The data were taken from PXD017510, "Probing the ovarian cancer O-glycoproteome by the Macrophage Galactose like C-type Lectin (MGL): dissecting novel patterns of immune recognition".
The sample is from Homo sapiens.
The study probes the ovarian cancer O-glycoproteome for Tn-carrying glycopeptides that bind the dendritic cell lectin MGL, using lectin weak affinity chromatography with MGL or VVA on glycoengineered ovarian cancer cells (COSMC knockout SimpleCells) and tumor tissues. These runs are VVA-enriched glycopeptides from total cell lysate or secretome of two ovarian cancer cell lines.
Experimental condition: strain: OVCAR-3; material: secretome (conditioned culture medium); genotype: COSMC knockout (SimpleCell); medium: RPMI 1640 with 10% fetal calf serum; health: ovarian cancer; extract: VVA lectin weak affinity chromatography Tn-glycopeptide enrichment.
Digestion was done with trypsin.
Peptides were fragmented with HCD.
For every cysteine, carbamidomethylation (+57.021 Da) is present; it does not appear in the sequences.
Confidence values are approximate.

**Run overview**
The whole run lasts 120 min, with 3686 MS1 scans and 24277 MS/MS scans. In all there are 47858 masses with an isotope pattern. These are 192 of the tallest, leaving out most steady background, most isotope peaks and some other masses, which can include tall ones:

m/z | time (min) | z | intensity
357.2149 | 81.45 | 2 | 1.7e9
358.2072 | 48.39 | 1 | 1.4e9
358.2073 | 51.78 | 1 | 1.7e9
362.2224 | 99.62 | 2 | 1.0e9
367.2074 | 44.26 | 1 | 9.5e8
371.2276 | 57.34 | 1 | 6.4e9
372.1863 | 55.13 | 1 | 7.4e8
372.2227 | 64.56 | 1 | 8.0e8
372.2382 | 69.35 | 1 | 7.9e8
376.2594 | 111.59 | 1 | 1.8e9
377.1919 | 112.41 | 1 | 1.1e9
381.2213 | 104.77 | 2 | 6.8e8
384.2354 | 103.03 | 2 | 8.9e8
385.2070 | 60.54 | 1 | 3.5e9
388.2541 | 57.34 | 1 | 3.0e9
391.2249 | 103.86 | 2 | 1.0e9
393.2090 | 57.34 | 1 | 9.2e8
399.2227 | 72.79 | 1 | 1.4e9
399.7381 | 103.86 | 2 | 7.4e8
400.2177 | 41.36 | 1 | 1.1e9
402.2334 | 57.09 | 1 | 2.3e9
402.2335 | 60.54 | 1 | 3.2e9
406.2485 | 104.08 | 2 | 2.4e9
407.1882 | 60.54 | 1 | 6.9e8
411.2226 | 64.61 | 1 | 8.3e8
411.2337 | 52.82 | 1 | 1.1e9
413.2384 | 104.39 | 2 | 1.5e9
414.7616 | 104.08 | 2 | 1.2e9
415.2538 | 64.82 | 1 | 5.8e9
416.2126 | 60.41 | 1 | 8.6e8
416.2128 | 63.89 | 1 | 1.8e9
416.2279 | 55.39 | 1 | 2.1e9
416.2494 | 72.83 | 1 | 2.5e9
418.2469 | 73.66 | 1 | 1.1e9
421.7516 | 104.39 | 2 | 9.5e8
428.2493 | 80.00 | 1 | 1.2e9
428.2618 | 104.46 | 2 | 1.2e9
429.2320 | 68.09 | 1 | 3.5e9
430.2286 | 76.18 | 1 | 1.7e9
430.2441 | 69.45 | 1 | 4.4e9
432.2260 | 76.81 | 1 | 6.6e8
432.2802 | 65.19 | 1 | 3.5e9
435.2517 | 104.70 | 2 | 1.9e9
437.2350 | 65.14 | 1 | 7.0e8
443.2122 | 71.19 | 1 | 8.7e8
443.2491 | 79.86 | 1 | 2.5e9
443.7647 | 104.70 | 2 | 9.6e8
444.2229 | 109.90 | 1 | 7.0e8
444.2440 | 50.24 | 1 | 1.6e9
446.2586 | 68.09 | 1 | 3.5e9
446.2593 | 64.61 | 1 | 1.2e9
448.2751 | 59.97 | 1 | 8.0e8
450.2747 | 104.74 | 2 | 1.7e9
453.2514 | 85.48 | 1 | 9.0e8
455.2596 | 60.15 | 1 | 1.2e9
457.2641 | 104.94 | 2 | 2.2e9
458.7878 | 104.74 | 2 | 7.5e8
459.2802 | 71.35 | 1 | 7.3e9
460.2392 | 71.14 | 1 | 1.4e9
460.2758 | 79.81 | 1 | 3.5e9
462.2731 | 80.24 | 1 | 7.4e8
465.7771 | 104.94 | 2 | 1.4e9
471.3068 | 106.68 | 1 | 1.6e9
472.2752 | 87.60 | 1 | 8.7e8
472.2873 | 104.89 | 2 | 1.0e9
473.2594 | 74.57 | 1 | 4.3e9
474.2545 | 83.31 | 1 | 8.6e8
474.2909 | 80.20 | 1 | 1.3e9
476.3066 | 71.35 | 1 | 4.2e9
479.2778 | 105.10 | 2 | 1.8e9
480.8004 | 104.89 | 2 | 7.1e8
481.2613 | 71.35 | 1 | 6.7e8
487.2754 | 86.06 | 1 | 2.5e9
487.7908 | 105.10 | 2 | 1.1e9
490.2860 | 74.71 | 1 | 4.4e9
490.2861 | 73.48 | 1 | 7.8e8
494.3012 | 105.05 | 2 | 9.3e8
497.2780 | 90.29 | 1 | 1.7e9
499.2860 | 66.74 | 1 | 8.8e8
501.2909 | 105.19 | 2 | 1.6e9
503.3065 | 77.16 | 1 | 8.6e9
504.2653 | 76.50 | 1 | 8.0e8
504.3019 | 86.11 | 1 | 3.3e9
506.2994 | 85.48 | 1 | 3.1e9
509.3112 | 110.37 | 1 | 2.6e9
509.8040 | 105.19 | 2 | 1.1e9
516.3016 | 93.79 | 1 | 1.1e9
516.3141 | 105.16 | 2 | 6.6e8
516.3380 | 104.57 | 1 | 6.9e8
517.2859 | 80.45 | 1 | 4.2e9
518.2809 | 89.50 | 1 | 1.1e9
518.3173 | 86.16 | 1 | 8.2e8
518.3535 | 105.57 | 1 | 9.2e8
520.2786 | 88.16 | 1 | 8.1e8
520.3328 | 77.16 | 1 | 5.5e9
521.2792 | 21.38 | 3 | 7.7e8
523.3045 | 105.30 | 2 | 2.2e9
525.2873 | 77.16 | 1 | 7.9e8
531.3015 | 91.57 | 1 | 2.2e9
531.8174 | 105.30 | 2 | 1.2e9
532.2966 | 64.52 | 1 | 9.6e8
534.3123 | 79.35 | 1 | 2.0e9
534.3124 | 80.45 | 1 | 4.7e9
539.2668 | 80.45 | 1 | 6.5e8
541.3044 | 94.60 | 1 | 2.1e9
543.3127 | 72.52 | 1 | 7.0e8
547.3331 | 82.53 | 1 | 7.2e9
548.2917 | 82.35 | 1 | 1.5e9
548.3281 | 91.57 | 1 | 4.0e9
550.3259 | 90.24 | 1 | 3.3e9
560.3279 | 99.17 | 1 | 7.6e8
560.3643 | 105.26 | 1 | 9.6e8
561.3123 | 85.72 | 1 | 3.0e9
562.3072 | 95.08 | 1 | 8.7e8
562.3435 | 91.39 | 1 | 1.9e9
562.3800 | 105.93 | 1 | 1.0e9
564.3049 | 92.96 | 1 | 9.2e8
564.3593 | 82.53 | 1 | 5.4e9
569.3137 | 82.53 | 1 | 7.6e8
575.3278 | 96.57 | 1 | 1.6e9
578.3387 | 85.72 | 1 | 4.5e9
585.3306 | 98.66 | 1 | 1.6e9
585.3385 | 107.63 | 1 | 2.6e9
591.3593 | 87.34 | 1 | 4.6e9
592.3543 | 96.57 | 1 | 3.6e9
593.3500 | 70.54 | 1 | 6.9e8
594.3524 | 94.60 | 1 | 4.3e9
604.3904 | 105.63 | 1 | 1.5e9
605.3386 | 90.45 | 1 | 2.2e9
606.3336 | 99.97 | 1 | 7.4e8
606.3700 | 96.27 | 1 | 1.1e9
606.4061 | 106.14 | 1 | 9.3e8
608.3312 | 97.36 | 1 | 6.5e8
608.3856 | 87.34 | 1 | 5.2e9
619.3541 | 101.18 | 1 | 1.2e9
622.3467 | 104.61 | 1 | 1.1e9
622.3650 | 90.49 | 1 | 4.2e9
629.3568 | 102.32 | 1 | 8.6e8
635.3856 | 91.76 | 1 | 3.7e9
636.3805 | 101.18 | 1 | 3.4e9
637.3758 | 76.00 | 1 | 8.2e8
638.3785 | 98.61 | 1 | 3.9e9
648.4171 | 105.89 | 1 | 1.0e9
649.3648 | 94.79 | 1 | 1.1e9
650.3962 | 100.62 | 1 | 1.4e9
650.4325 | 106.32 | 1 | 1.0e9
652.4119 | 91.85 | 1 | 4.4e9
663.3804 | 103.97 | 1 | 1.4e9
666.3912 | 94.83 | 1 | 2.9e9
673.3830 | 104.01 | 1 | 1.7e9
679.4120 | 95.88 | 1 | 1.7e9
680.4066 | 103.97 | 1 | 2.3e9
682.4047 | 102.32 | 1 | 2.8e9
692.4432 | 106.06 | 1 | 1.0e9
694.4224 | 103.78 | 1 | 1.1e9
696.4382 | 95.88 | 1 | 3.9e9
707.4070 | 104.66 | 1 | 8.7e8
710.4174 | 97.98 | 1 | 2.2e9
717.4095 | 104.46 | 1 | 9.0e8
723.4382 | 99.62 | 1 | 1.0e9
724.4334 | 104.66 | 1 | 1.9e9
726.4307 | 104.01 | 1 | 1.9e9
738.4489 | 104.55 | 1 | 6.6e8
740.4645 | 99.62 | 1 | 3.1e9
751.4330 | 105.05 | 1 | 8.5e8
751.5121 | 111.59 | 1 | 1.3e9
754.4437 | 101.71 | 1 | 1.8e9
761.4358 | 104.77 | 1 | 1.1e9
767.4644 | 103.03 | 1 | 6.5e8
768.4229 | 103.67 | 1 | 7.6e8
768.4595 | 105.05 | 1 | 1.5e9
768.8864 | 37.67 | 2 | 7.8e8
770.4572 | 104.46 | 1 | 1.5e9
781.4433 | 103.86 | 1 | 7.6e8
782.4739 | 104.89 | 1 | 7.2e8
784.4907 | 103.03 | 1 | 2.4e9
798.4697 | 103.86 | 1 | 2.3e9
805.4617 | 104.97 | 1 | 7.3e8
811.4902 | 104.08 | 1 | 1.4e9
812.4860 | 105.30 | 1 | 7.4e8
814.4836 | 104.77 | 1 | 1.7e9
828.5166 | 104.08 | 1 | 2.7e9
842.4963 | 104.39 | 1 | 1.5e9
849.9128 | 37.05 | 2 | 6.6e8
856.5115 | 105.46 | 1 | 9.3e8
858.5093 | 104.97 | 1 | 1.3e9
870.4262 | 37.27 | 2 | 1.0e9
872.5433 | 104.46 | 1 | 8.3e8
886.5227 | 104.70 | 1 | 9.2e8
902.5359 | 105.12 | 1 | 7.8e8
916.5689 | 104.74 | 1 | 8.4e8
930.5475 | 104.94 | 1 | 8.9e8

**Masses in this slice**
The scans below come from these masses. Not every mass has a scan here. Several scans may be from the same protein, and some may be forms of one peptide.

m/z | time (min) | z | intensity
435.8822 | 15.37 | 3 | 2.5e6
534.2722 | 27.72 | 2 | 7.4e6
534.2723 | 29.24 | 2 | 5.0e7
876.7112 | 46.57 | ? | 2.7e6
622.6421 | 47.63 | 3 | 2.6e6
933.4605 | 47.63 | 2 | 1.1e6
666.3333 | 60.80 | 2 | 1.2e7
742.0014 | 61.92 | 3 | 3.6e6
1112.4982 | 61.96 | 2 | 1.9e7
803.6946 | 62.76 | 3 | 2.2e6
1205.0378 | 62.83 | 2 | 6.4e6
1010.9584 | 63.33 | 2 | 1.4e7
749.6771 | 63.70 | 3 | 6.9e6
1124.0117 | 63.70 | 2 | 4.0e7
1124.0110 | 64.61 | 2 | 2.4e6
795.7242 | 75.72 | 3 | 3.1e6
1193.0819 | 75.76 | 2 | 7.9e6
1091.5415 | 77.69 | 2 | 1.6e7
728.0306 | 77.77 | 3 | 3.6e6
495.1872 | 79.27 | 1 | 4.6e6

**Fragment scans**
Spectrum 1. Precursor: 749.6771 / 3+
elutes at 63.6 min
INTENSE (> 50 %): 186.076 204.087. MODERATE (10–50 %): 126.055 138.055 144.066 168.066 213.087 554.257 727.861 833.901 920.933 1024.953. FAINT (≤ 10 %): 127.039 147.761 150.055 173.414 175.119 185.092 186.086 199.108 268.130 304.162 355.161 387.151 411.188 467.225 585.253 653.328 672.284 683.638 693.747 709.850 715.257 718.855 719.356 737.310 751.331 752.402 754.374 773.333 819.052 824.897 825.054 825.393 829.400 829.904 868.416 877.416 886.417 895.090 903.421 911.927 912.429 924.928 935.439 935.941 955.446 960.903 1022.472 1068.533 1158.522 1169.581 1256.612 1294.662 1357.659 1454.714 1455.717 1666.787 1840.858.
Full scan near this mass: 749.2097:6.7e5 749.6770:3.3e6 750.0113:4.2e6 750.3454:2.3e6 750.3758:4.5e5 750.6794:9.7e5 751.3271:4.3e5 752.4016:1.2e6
Putative peptide: SSPDPTSTLSNTVSYER plus O-linked sugar of composition HexNAc2 (+406.159 Da), site not determined
ID confidence: 90%
Fragment assignments: 204.087 HexNAc, 186.076 HexNAc-H2O, 920.933 Y0^2, 144.066 HexNAc fragment, 833.901 y15^2, 138.055 HexNAc fragment, 727.861 y13^2, 168.066 HexNAc-2H2O, 213.087 internal PD, 554.257 y4, 955.446 y8, 1022.472 Y1^2, 1840.858 Y0, 1455.717 y13 M+1, 1454.714 y13, 1256.612 y11, 1068.533 y9, 868.416 y7, 825.393 y15-NH3^2, 1169.581 y10, 653.328 y5, 175.119 y1, 824.897 y15-H2O^2, 719.356 y13-H2O^2 M+1, 754.374 y6, 467.225 y3, 387.151 b4, 886.417 b9, 304.162 y2, 718.855 y13-H2O^2, 411.188 internal PDPT, 877.416 y16^2, 199.108 internal PT, 773.333 b8, 585.253 b6, 672.284 b7, 1666.787 y15, 1357.659 y12, 185.092 internal SP

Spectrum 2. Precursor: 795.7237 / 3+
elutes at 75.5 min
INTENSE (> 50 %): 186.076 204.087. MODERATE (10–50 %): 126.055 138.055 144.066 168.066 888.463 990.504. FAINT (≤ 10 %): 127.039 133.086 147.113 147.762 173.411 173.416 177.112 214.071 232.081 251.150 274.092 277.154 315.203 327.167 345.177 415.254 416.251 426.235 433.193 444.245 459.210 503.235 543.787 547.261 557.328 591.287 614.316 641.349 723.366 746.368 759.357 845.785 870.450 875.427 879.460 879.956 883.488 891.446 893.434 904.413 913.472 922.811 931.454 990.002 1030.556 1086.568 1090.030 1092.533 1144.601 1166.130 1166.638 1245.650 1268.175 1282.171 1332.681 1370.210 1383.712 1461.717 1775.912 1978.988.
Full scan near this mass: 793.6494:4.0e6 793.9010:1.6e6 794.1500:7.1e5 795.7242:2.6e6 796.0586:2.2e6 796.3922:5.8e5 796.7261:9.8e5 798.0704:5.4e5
Putative peptide: VSGTVSTNFPQTIEPAK plus O-linked sugar of composition HexNAc3 (+609.238 Da), site not determined
ID confidence: 90%
Fragment assignments: 204.087 HexNAc, 186.076 HexNAc-H2O, 144.066 HexNAc fragment, 138.055 HexNAc fragment, 888.463 Y0^2, 168.066 HexNAc-2H2O, 990.504 Y1^2 M+1, 883.488 y8, 444.245 b5, 315.203 y3, 1332.681 b13, 990.002 Y1^2, 1775.912 Y0, 426.235 b5-H2O, 327.167 b4-H2O, 345.177 b4, 893.434 b9, 875.427 b9-H2O, 1030.556 y9, 1144.601 y10, 1245.650 y11, 416.251 a5, 147.113 y1, 1461.717 b14, 746.368 b8, 641.349 y6-NH3, 614.316 b7-H2O, 1978.988 Y1, 557.328 y5

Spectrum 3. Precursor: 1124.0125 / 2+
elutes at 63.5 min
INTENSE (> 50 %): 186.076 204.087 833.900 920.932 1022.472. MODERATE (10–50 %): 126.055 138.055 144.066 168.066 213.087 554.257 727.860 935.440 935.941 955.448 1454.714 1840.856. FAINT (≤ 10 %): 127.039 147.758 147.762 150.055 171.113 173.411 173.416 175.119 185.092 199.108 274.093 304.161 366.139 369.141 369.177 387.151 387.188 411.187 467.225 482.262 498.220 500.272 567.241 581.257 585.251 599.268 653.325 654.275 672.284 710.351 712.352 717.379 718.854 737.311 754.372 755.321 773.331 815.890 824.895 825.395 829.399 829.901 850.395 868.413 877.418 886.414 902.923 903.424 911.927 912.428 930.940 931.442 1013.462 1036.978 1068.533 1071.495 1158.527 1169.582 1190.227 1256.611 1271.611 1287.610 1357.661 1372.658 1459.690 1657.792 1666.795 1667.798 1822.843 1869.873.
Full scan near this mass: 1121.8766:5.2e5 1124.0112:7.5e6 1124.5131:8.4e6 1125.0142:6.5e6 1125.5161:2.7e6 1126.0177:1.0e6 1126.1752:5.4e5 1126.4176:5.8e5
Putative peptide: S[+203.0794]S[+203.0794]PDPTSTLSNTVSYER
ID confidence: 85%
Fragment assignments: 833.900 y15^2, 727.860 y13^2, 554.257 y4, 955.448 y8, 1454.714 y13, 1068.533 y9, 825.395 y15-H2O^2 M+1, 1256.611 y11, 868.413 y7, 653.325 y5, 824.895 y15-H2O^2, 1169.582 y10, 175.119 y1, 1667.798 y15 M+1, 411.187 internal PDPT, 467.225 y3, 1666.795 y15, 304.161 y2, 718.854 y13-H2O^2, 754.372 y6, 498.220 internal PDPTS, 1357.661 y12, 500.272 internal PTSTL, 387.188 internal PTST, 599.268 internal PDPTST

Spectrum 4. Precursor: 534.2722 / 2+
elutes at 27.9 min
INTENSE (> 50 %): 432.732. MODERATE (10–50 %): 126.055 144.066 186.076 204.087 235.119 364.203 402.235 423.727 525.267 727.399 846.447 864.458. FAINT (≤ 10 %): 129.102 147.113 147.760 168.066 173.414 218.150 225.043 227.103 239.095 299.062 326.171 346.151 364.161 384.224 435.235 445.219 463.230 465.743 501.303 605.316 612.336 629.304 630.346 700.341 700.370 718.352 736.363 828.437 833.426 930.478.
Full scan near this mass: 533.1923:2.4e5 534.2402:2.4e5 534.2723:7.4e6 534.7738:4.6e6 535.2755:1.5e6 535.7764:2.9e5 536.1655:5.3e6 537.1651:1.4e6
Putative peptide: HPEVPS[+203.0794]AK
ID confidence: 30%
Fragment assignments: 525.267 p-H2O^2, 235.119 b2, 463.230 b4, 465.743 y7^2, 346.151 b3-H2O, 445.219 b4-H2O, 930.478 y7, 147.113 y1, 218.150 y2, 129.102 y1-H2O, 833.426 y6, 364.161 b3, 605.316 y4, 435.235 a4

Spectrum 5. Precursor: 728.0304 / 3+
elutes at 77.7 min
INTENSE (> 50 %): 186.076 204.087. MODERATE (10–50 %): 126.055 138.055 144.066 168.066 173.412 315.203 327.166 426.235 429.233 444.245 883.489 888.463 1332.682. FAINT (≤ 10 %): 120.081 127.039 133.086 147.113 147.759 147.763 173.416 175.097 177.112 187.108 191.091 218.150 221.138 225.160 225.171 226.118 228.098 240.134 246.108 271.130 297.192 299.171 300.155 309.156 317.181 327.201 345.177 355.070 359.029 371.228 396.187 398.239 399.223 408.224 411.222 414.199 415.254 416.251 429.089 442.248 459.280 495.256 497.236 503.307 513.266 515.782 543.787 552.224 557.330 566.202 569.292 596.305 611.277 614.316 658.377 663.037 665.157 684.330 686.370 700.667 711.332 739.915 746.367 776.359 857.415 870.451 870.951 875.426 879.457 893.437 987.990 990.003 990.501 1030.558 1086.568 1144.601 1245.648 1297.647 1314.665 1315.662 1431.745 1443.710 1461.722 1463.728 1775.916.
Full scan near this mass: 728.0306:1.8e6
Putative peptide: VSGTVSTNFPQTIEPAK and O-linked sugar of composition HexNAc2 (+406.159 Da), position not fixed by the fragments
ID confidence: 90%
Fragment assignments: 204.087 HexNAc, 186.076 HexNAc-H2O, 888.463 Y0^2, 144.066 HexNAc fragment, 138.055 HexNAc fragment, 883.489 y8, 444.245 b5, 315.203 y3, 168.066 HexNAc-2H2O, 1332.682 b13, 426.235 b5-H2O, 327.166 b4-H2O, 345.177 b4, 1030.558 y9, 893.437 b9, 1775.916 Y0, 875.426 b9-H2O, 1144.601 y10, 442.248 y8^2, 1245.648 y11, 416.251 a5, 658.377 y6, 226.118 b3-H2O, 228.098 internal SGT-H2O, 557.330 y5, 147.113 y1, 990.501 Y1^2 M+1, 746.367 b8, 614.316 b7-H2O, 1461.722 b14, 1315.662 b13-NH3, 569.292 internal PQTIE, 513.266 b6-H2O, 411.222 internal IEPA, 317.181 a4, 990.003 Y1^2, 1314.665 b13-H2O, 218.150 y2, 187.108 b2, 120.081 imm. F, 246.108 internal SGT, 1443.710 b14-H2O, 1431.745 y13, 297.192 y3-H2O, 515.782 y9^2

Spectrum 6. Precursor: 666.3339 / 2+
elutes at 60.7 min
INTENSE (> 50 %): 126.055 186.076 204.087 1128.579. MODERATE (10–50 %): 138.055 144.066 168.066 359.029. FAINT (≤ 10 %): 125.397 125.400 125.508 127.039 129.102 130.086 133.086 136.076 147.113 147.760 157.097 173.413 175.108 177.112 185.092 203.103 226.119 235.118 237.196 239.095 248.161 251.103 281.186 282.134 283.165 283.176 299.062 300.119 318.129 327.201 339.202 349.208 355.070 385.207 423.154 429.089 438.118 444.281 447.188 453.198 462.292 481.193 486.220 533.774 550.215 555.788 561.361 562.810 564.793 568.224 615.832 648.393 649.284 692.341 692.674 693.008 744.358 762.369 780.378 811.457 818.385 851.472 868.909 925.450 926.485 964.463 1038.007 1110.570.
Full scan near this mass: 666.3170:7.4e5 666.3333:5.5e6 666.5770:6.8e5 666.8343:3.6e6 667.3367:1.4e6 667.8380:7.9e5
Putative peptide: TTDYSVLTTK with O-linked sugar of composition HexNAc1 (+203.079 Da) (unlocalised)
ID confidence: 90%
Fragment assignments: 204.087 HexNAc, 1128.579 Y0, 186.076 HexNAc-H2O, 144.066 HexNAc fragment, 138.055 HexNAc fragment, 168.066 HexNAc-2H2O, 926.485 y8, 175.108 a2, 203.103 b2, 462.292 y4, 648.393 y6, 811.457 y7, 349.208 y3, 318.129 b3, 561.361 y5, 300.119 b3-H2O, 130.086 y1-NH3, 564.793 Y0^2, 185.092 b2-H2O, 649.284 b6-H2O, 453.198 a4, 281.186 y5^2, 248.161 y2, 550.215 b5-H2O, 762.369 b7-H2O, 129.102 y1-H2O, 444.281 y4-H2O, 147.113 y1, 964.463 b9-H2O, 780.378 b7, 481.193 b4, 568.224 b5, 136.076 imm. Y, 251.103 internal YS

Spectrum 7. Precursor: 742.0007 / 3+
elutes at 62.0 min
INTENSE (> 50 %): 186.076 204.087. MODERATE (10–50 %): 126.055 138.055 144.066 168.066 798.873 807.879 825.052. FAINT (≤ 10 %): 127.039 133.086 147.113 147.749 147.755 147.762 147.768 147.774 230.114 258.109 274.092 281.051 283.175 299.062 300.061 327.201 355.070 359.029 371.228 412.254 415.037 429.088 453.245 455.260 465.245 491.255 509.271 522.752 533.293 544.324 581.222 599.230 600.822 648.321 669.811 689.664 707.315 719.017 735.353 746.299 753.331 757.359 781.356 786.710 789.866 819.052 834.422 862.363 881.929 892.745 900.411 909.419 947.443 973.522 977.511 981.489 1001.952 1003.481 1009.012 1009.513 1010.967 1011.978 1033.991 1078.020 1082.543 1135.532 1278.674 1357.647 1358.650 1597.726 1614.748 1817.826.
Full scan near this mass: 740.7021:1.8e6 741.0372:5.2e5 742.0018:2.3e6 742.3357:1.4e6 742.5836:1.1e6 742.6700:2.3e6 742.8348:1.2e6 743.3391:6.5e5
Putative peptide: QESSTTFVSDGSLEK, carrying O-linked sugar of composition HexNAc3 (+609.238 Da) at an undetermined site
ID confidence: 90%
Fragment assignments: 204.087 HexNAc, 186.076 HexNAc-H2O, 144.066 HexNAc fragment, 138.055 HexNAc fragment, 807.879 Y0^2, 168.066 HexNAc-2H2O, 909.419 Y1^2, 735.353 y7, 1614.748 Y0, 834.422 y8, 981.489 y9, 533.293 y5, 371.228 y3-H2O, 258.109 b2, 1082.543 y10, 1817.826 Y1, 1358.650 y13 M+1, 1357.647 y13, 147.113 y1, 230.114 a2, 648.321 y6

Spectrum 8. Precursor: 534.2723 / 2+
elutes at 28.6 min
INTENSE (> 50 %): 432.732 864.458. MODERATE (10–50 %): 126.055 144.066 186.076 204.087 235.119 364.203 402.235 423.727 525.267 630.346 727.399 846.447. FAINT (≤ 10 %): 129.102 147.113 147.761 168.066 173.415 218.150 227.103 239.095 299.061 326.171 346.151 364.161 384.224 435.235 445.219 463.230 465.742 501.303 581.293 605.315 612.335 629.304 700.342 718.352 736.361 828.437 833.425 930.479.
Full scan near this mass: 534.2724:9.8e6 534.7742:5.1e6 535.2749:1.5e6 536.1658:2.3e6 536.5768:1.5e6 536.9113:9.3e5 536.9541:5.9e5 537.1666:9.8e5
Putative peptide: HPEVPS[+203.0794]AK
ID confidence: 30%
Fragment assignments: 525.267 p-H2O^2, 235.119 b2, 463.230 b4, 465.742 y7^2, 346.151 b3-H2O, 445.219 b4-H2O, 930.479 y7, 147.113 y1, 129.102 y1-H2O, 605.315 y4, 364.161 b3, 218.150 y2, 833.425 y6, 435.235 a4

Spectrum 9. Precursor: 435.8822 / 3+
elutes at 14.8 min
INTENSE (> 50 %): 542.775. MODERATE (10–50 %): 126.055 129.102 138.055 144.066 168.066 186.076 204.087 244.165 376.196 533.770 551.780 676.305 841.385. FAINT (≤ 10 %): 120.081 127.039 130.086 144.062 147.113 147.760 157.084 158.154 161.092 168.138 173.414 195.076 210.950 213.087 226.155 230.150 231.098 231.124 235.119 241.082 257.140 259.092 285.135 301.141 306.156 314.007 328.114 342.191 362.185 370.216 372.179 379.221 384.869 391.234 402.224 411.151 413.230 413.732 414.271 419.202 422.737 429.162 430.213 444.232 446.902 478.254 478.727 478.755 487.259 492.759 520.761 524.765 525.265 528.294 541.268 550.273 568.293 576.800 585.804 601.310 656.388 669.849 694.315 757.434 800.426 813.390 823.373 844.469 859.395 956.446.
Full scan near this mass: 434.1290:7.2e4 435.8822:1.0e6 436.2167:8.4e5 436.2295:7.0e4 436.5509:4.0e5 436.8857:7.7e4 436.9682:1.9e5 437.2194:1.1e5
Putative peptide: EESTKHFPK and O-linked sugar of composition HexNAc1 (+203.079 Da), position not fixed by the fragments
ID confidence: 90%
Fragment assignments: 551.780 Y0^2, 186.076 HexNAc-H2O, 138.055 HexNAc fragment, 144.066 HexNAc fragment, 244.165 y2, 204.087 HexNAc, 129.102 y1-H2O, 841.385 b7-H2O, 168.066 HexNAc-2H2O, 422.737 y7^2, 226.155 y2-H2O, 391.234 y3, 285.135 internal HF, 147.113 y1, 231.098 a2, 528.294 y4, 844.469 y7, 694.315 b6-H2O, 241.082 b2-H2O, 859.395 b7, 656.388 y5, 413.732 y7-H2O^2, 130.086 y1-NH3, 487.259 y8^2, 120.081 imm. F, 379.221 y6^2, 259.092 b2, 956.446 b8, 478.727 b8^2, 230.150 internal TK, 757.434 y6, 429.162 b4-H2O, 478.254 y8-H2O^2, 257.140 internal HF-CO, 370.216 y6-H2O^2, 413.230 internal KHF, 328.114 b3-H2O

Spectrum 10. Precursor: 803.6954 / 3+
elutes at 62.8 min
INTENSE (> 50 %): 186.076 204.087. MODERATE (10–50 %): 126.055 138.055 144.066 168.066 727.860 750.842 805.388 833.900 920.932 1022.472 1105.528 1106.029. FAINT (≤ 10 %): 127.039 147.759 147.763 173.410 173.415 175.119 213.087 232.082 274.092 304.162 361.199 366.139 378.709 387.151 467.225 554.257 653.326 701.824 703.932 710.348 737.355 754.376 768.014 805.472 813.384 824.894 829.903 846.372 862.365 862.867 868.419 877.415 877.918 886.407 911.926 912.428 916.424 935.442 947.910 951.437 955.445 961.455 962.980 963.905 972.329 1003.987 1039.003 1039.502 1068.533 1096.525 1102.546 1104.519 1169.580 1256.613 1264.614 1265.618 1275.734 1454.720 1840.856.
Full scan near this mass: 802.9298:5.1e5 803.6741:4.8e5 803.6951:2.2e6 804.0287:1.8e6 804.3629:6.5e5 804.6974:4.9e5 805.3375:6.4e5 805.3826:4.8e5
Putative peptide: SSPDPTSTLSNTVSYER with O-linked sugar of composition HexNAc2Hex1 (+568.212 Da) (unlocalised)
ID confidence: 90%
Fragment assignments: 204.087 HexNAc, 186.076 HexNAc-H2O, 920.932 Y0^2, 138.055 HexNAc fragment, 144.066 HexNAc fragment, 833.900 y15^2, 168.066 HexNAc-2H2O, 727.860 y13^2, 1022.472 Y1^2, 366.139 HexHexNAc, 554.257 y4, 213.087 internal PD, 955.445 y8, 1840.856 Y0, 1454.720 y13, 1068.533 y9, 868.419 y7, 175.119 y1, 824.894 y15-H2O^2, 1256.613 y11, 1169.580 y10, 877.918 y16^2 M+1, 387.151 b4, 653.326 y5, 467.225 y3, 754.376 y6, 304.162 y2, 877.415 y16^2

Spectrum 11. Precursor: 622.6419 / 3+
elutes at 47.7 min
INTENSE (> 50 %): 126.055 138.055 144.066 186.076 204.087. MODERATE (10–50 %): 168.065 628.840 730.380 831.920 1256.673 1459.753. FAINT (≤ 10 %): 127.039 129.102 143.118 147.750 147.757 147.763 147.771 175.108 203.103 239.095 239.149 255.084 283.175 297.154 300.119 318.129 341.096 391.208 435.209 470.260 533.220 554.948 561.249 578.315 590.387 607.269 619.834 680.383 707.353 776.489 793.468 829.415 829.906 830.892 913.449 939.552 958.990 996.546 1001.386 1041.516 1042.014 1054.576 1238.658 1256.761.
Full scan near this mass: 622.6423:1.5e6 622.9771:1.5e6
Putative peptide: TTDYSVLTTKK with O-linked sugar of composition HexNAc3 (+609.238 Da) (unlocalised)
ID confidence: 90%
Fragment assignments: 204.087 HexNAc, 186.076 HexNAc-H2O, 144.066 HexNAc fragment, 138.055 HexNAc fragment, 730.380 Y1^2, 1256.673 Y0, 168.065 HexNAc-2H2O, 1459.753 Y1, 628.840 Y0^2, 318.129 b3, 578.315 y10^2, 129.102 y1-H2O, 300.119 b3-H2O, 1054.576 y9, 203.103 b2, 175.108 a2, 590.387 y5, 776.489 y7, 939.552 y8

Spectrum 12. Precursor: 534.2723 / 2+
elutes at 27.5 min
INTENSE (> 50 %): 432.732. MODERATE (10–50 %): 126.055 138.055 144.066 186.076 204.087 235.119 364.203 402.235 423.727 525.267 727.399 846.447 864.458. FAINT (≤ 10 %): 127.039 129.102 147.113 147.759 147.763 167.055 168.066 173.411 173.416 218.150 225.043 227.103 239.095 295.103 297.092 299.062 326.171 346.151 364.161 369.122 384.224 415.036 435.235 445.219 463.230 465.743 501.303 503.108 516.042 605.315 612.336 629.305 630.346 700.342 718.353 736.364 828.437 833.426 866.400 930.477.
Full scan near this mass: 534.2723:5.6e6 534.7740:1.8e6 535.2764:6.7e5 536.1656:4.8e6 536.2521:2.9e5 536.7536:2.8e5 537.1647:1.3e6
Putative peptide: HPEVPS[+203.0794]AK
ID confidence: 90%
Fragment assignments: 432.732 Y0^2, 864.458 Y0, 186.076 HexNAc-H2O, 204.087 HexNAc, 727.399 y7, 144.066 HexNAc fragment, 364.203 y7^2, 138.055 HexNAc fragment, 402.235 y4, 235.119 b2, 168.066 HexNAc-2H2O, 630.346 y6, 463.230 b4, 501.303 y5, 346.151 b3-H2O, 445.219 b4-H2O, 718.353 b7, 147.113 y1, 129.102 y1-H2O, 326.171 internal PEV, 700.342 b7-H2O, 227.103 internal PE, 384.224 y4-H2O, 364.161 b3, 435.235 a4, 629.305 b6-H2O, 218.150 y2, 612.336 y6-H2O

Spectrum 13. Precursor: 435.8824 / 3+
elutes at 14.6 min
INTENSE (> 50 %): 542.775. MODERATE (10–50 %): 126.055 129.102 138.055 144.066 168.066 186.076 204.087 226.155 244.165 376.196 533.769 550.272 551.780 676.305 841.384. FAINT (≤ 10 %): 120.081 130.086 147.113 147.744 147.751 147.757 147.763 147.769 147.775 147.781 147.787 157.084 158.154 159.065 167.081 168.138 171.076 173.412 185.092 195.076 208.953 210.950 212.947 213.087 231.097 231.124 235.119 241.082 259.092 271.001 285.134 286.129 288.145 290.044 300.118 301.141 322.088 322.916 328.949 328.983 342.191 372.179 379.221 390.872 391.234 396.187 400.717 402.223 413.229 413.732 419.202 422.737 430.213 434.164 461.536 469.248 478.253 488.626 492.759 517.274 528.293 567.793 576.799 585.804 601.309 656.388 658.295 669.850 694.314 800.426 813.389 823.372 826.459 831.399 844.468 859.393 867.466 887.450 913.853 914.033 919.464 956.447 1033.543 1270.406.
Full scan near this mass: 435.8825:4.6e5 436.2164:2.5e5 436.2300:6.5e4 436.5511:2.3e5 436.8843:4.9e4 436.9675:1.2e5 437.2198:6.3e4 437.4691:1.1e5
Putative peptide: EESTKHFPK with O-linked sugar of composition HexNAc1 (+203.079 Da); the site is not settled
ID confidence: 90%
Fragment assignments: 551.780 Y0^2, 138.055 HexNAc fragment, 144.066 HexNAc fragment, 186.076 HexNAc-H2O, 204.087 HexNAc, 244.165 y2, 129.102 y1-H2O, 841.384 b7-H2O, 168.066 HexNAc-2H2O, 226.155 y2-H2O, 422.737 y7^2, 391.234 y3, 528.293 y4, 844.468 y7, 231.097 a2, 241.082 b2-H2O, 285.134 internal HF, 859.393 b7, 147.113 y1, 694.314 b6-H2O, 130.086 y1-NH3, 259.092 b2, 656.388 y5, 413.732 y7-H2O^2, 120.081 imm. F, 413.229 internal KHF, 826.459 y7-H2O, 956.447 b8, 831.399 a7, 478.253 y8-H2O^2, 379.221 y6^2

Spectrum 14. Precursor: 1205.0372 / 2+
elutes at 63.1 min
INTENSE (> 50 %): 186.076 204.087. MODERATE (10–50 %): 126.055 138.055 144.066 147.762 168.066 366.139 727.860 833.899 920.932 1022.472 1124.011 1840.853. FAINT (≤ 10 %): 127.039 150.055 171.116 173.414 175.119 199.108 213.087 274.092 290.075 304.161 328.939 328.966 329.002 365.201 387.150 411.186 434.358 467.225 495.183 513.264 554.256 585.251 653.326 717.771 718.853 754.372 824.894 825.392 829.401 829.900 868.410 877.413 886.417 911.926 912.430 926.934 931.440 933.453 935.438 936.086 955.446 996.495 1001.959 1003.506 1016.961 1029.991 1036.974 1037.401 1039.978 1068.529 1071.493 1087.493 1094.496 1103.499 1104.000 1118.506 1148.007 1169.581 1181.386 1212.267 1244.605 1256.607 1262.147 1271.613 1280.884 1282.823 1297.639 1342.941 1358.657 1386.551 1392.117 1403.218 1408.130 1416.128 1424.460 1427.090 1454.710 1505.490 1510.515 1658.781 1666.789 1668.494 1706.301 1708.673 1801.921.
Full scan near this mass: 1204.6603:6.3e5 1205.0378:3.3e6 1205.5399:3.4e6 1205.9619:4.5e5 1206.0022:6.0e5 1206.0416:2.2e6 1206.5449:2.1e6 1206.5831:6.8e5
Putative peptide: SSPDPTSTLSNTVSYER with O-linked sugar of composition HexNAc2Hex1 (+568.212 Da); the site is not settled
ID confidence: 90%
Fragment assignments: 204.087 HexNAc, 186.076 HexNAc-H2O, 920.932 Y0^2, 138.055 HexNAc fragment, 1022.472 Y1^2, 366.139 HexHexNAc, 144.066 HexNAc fragment, 168.066 HexNAc-2H2O, 833.899 y15^2, 1840.853 Y0, 727.860 y13^2, 554.256 y4, 213.087 internal PD, 955.446 y8, 1454.710 y13, 825.392 y15-NH3^2, 824.894 y15-H2O^2, 653.326 y5, 1169.581 y10, 467.225 y3, 868.410 y7, 1068.529 y9, 304.161 y2, 175.119 y1, 1256.607 y11, 387.150 b4, 585.251 b6, 411.186 internal PDPT, 1666.789 y15, 718.853 y13-H2O^2, 886.417 b9, 877.413 y16^2, 754.372 y6, 1087.493 b11, 199.108 internal PT

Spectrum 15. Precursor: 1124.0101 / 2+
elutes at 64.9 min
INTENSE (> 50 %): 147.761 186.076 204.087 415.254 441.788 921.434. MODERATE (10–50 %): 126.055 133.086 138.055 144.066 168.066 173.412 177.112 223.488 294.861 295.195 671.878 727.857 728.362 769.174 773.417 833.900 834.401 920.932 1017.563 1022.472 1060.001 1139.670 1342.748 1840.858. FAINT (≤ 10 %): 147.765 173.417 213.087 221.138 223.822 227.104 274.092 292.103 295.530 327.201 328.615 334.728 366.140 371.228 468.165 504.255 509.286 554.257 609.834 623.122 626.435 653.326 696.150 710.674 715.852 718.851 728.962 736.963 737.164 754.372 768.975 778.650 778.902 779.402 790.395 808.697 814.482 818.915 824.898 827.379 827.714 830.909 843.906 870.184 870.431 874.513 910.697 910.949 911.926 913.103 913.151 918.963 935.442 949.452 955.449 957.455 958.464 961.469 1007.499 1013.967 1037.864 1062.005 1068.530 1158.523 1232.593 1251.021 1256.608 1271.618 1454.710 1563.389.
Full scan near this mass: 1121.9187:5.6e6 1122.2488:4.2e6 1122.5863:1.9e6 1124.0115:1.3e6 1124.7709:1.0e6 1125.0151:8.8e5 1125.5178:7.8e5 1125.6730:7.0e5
Putative peptide: S[+203.0794]S[+203.0794]PDPTSTLSNTVSYER
ID confidence: 40%
Fragment assignments: 834.401 y15^2 M+1, 833.900 y15^2, 728.362 y13^2 M+1, 727.857 y13^2, 955.449 y8, 1454.710 y13, 554.257 y4, 1068.530 y9, 653.326 y5, 1256.608 y11, 754.372 y6, 718.851 y13-H2O^2, 824.898 y15-H2O^2

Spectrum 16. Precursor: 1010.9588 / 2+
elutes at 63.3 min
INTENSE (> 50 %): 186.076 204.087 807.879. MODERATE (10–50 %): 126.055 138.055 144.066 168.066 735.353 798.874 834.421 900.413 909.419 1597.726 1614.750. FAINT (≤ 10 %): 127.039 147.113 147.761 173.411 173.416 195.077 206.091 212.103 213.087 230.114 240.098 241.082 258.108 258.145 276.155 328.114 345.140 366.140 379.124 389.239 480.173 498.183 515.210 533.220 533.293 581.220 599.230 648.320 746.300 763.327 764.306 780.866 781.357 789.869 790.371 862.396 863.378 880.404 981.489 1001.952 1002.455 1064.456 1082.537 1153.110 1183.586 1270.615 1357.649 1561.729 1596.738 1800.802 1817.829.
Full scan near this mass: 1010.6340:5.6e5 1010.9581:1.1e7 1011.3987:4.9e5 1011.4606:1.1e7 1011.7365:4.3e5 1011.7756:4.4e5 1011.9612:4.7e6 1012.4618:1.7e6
Putative peptide: QESS[+203.0794]T[+203.0794]TFVSDGSLEK
ID confidence: 85%
Fragment assignments: 735.353 y7, 834.421 y8, 981.489 y9, 533.293 y5, 258.108 b2, 1002.455 p-H2O^2 M+1, 1082.537 y10, 1001.952 p-H2O^2, 648.320 y6, 230.114 a2, 240.098 b2-H2O, 276.155 y2, 241.082 b2-NH3, 389.239 y3, 328.114 b3-NH3, 147.113 y1, 345.140 b3, 258.145 y2-H2O

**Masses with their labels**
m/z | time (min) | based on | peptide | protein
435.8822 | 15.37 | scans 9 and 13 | EESTKHFPK + O-linked sugar of composition HexNAc1 (+203.079 Da) (site open) | VCAN
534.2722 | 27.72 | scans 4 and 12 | HPEVPS[+203.0794]AK | VCAN
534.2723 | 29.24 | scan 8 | HPEVPS[+203.0794]AK (only a guess) | VCAN, if the peptide is right
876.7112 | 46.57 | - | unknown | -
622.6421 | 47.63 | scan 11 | TTDYSVLTTKK plus O-linked sugar of composition HexNAc3 (+609.238 Da), site not determined | VCAN
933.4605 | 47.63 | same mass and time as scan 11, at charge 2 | TTDYSVLTTKK, carrying O-linked sugar of composition HexNAc3 (+609.238 Da) at an undetermined site | VCAN
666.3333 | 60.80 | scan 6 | TTDYSVLTTK with O-linked sugar of composition HexNAc1 (+203.079 Da) (unlocalised) | VCAN
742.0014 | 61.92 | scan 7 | QESSTTFVSDGSLEK and O-linked sugar of composition HexNAc3 (+609.238 Da), position not fixed by the fragments | VCAN
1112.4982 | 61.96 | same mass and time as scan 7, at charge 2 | QESSTTFVSDGSLEK, carrying O-linked sugar of composition HexNAc3 (+609.238 Da) at an undetermined site | VCAN
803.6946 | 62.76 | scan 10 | SSPDPTSTLSNTVSYER, carrying O-linked sugar of composition HexNAc2Hex1 (+568.212 Da) at an undetermined site | VCAN
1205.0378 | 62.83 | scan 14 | SSPDPTSTLSNTVSYER with O-linked sugar of composition HexNAc2Hex1 (+568.212 Da) (unlocalised) | VCAN
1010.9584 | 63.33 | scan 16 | QESS[+203.0794]T[+203.0794]TFVSDGSLEK | VCAN
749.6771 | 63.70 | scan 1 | SSPDPTSTLSNTVSYER and O-linked sugar of composition HexNAc2 (+406.159 Da), position not fixed by the fragments | VCAN
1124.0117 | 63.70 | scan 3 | S[+203.0794]S[+203.0794]PDPTSTLSNTVSYER | VCAN
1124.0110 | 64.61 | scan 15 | S[+203.0794]S[+203.0794]PDPTSTLSNTVSYER (only a guess) | VCAN, if the peptide is right
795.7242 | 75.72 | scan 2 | VSGTVSTNFPQTIEPAK + O-linked sugar of composition HexNAc3 (+609.238 Da) (site open) | VCAN
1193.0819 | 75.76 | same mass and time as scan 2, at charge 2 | VSGTVSTNFPQTIEPAK, carrying O-linked sugar of composition HexNAc3 (+609.238 Da) at an undetermined site | VCAN
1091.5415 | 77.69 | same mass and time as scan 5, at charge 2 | VSGTVSTNFPQTIEPAK, carrying O-linked sugar of composition HexNAc2 (+406.159 Da) at an undetermined site | VCAN
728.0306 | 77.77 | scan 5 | VSGTVSTNFPQTIEPAK with O-linked sugar of composition HexNAc2 (+406.159 Da) (unlocalised) | VCAN
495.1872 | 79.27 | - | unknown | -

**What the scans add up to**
- Scans 1, 2, 3, 5, 6, 7, 9, 10, 11, 12, 13, 14 and 16: 7 peptides of Versican core protein (VCAN, P13611). These scans cover residues 2080-2096, 2152-2162, 2230-2238, 2453-2475 and 2498-2514 of its 3396 residues. Scans 4, 8 and 15 may belong here too.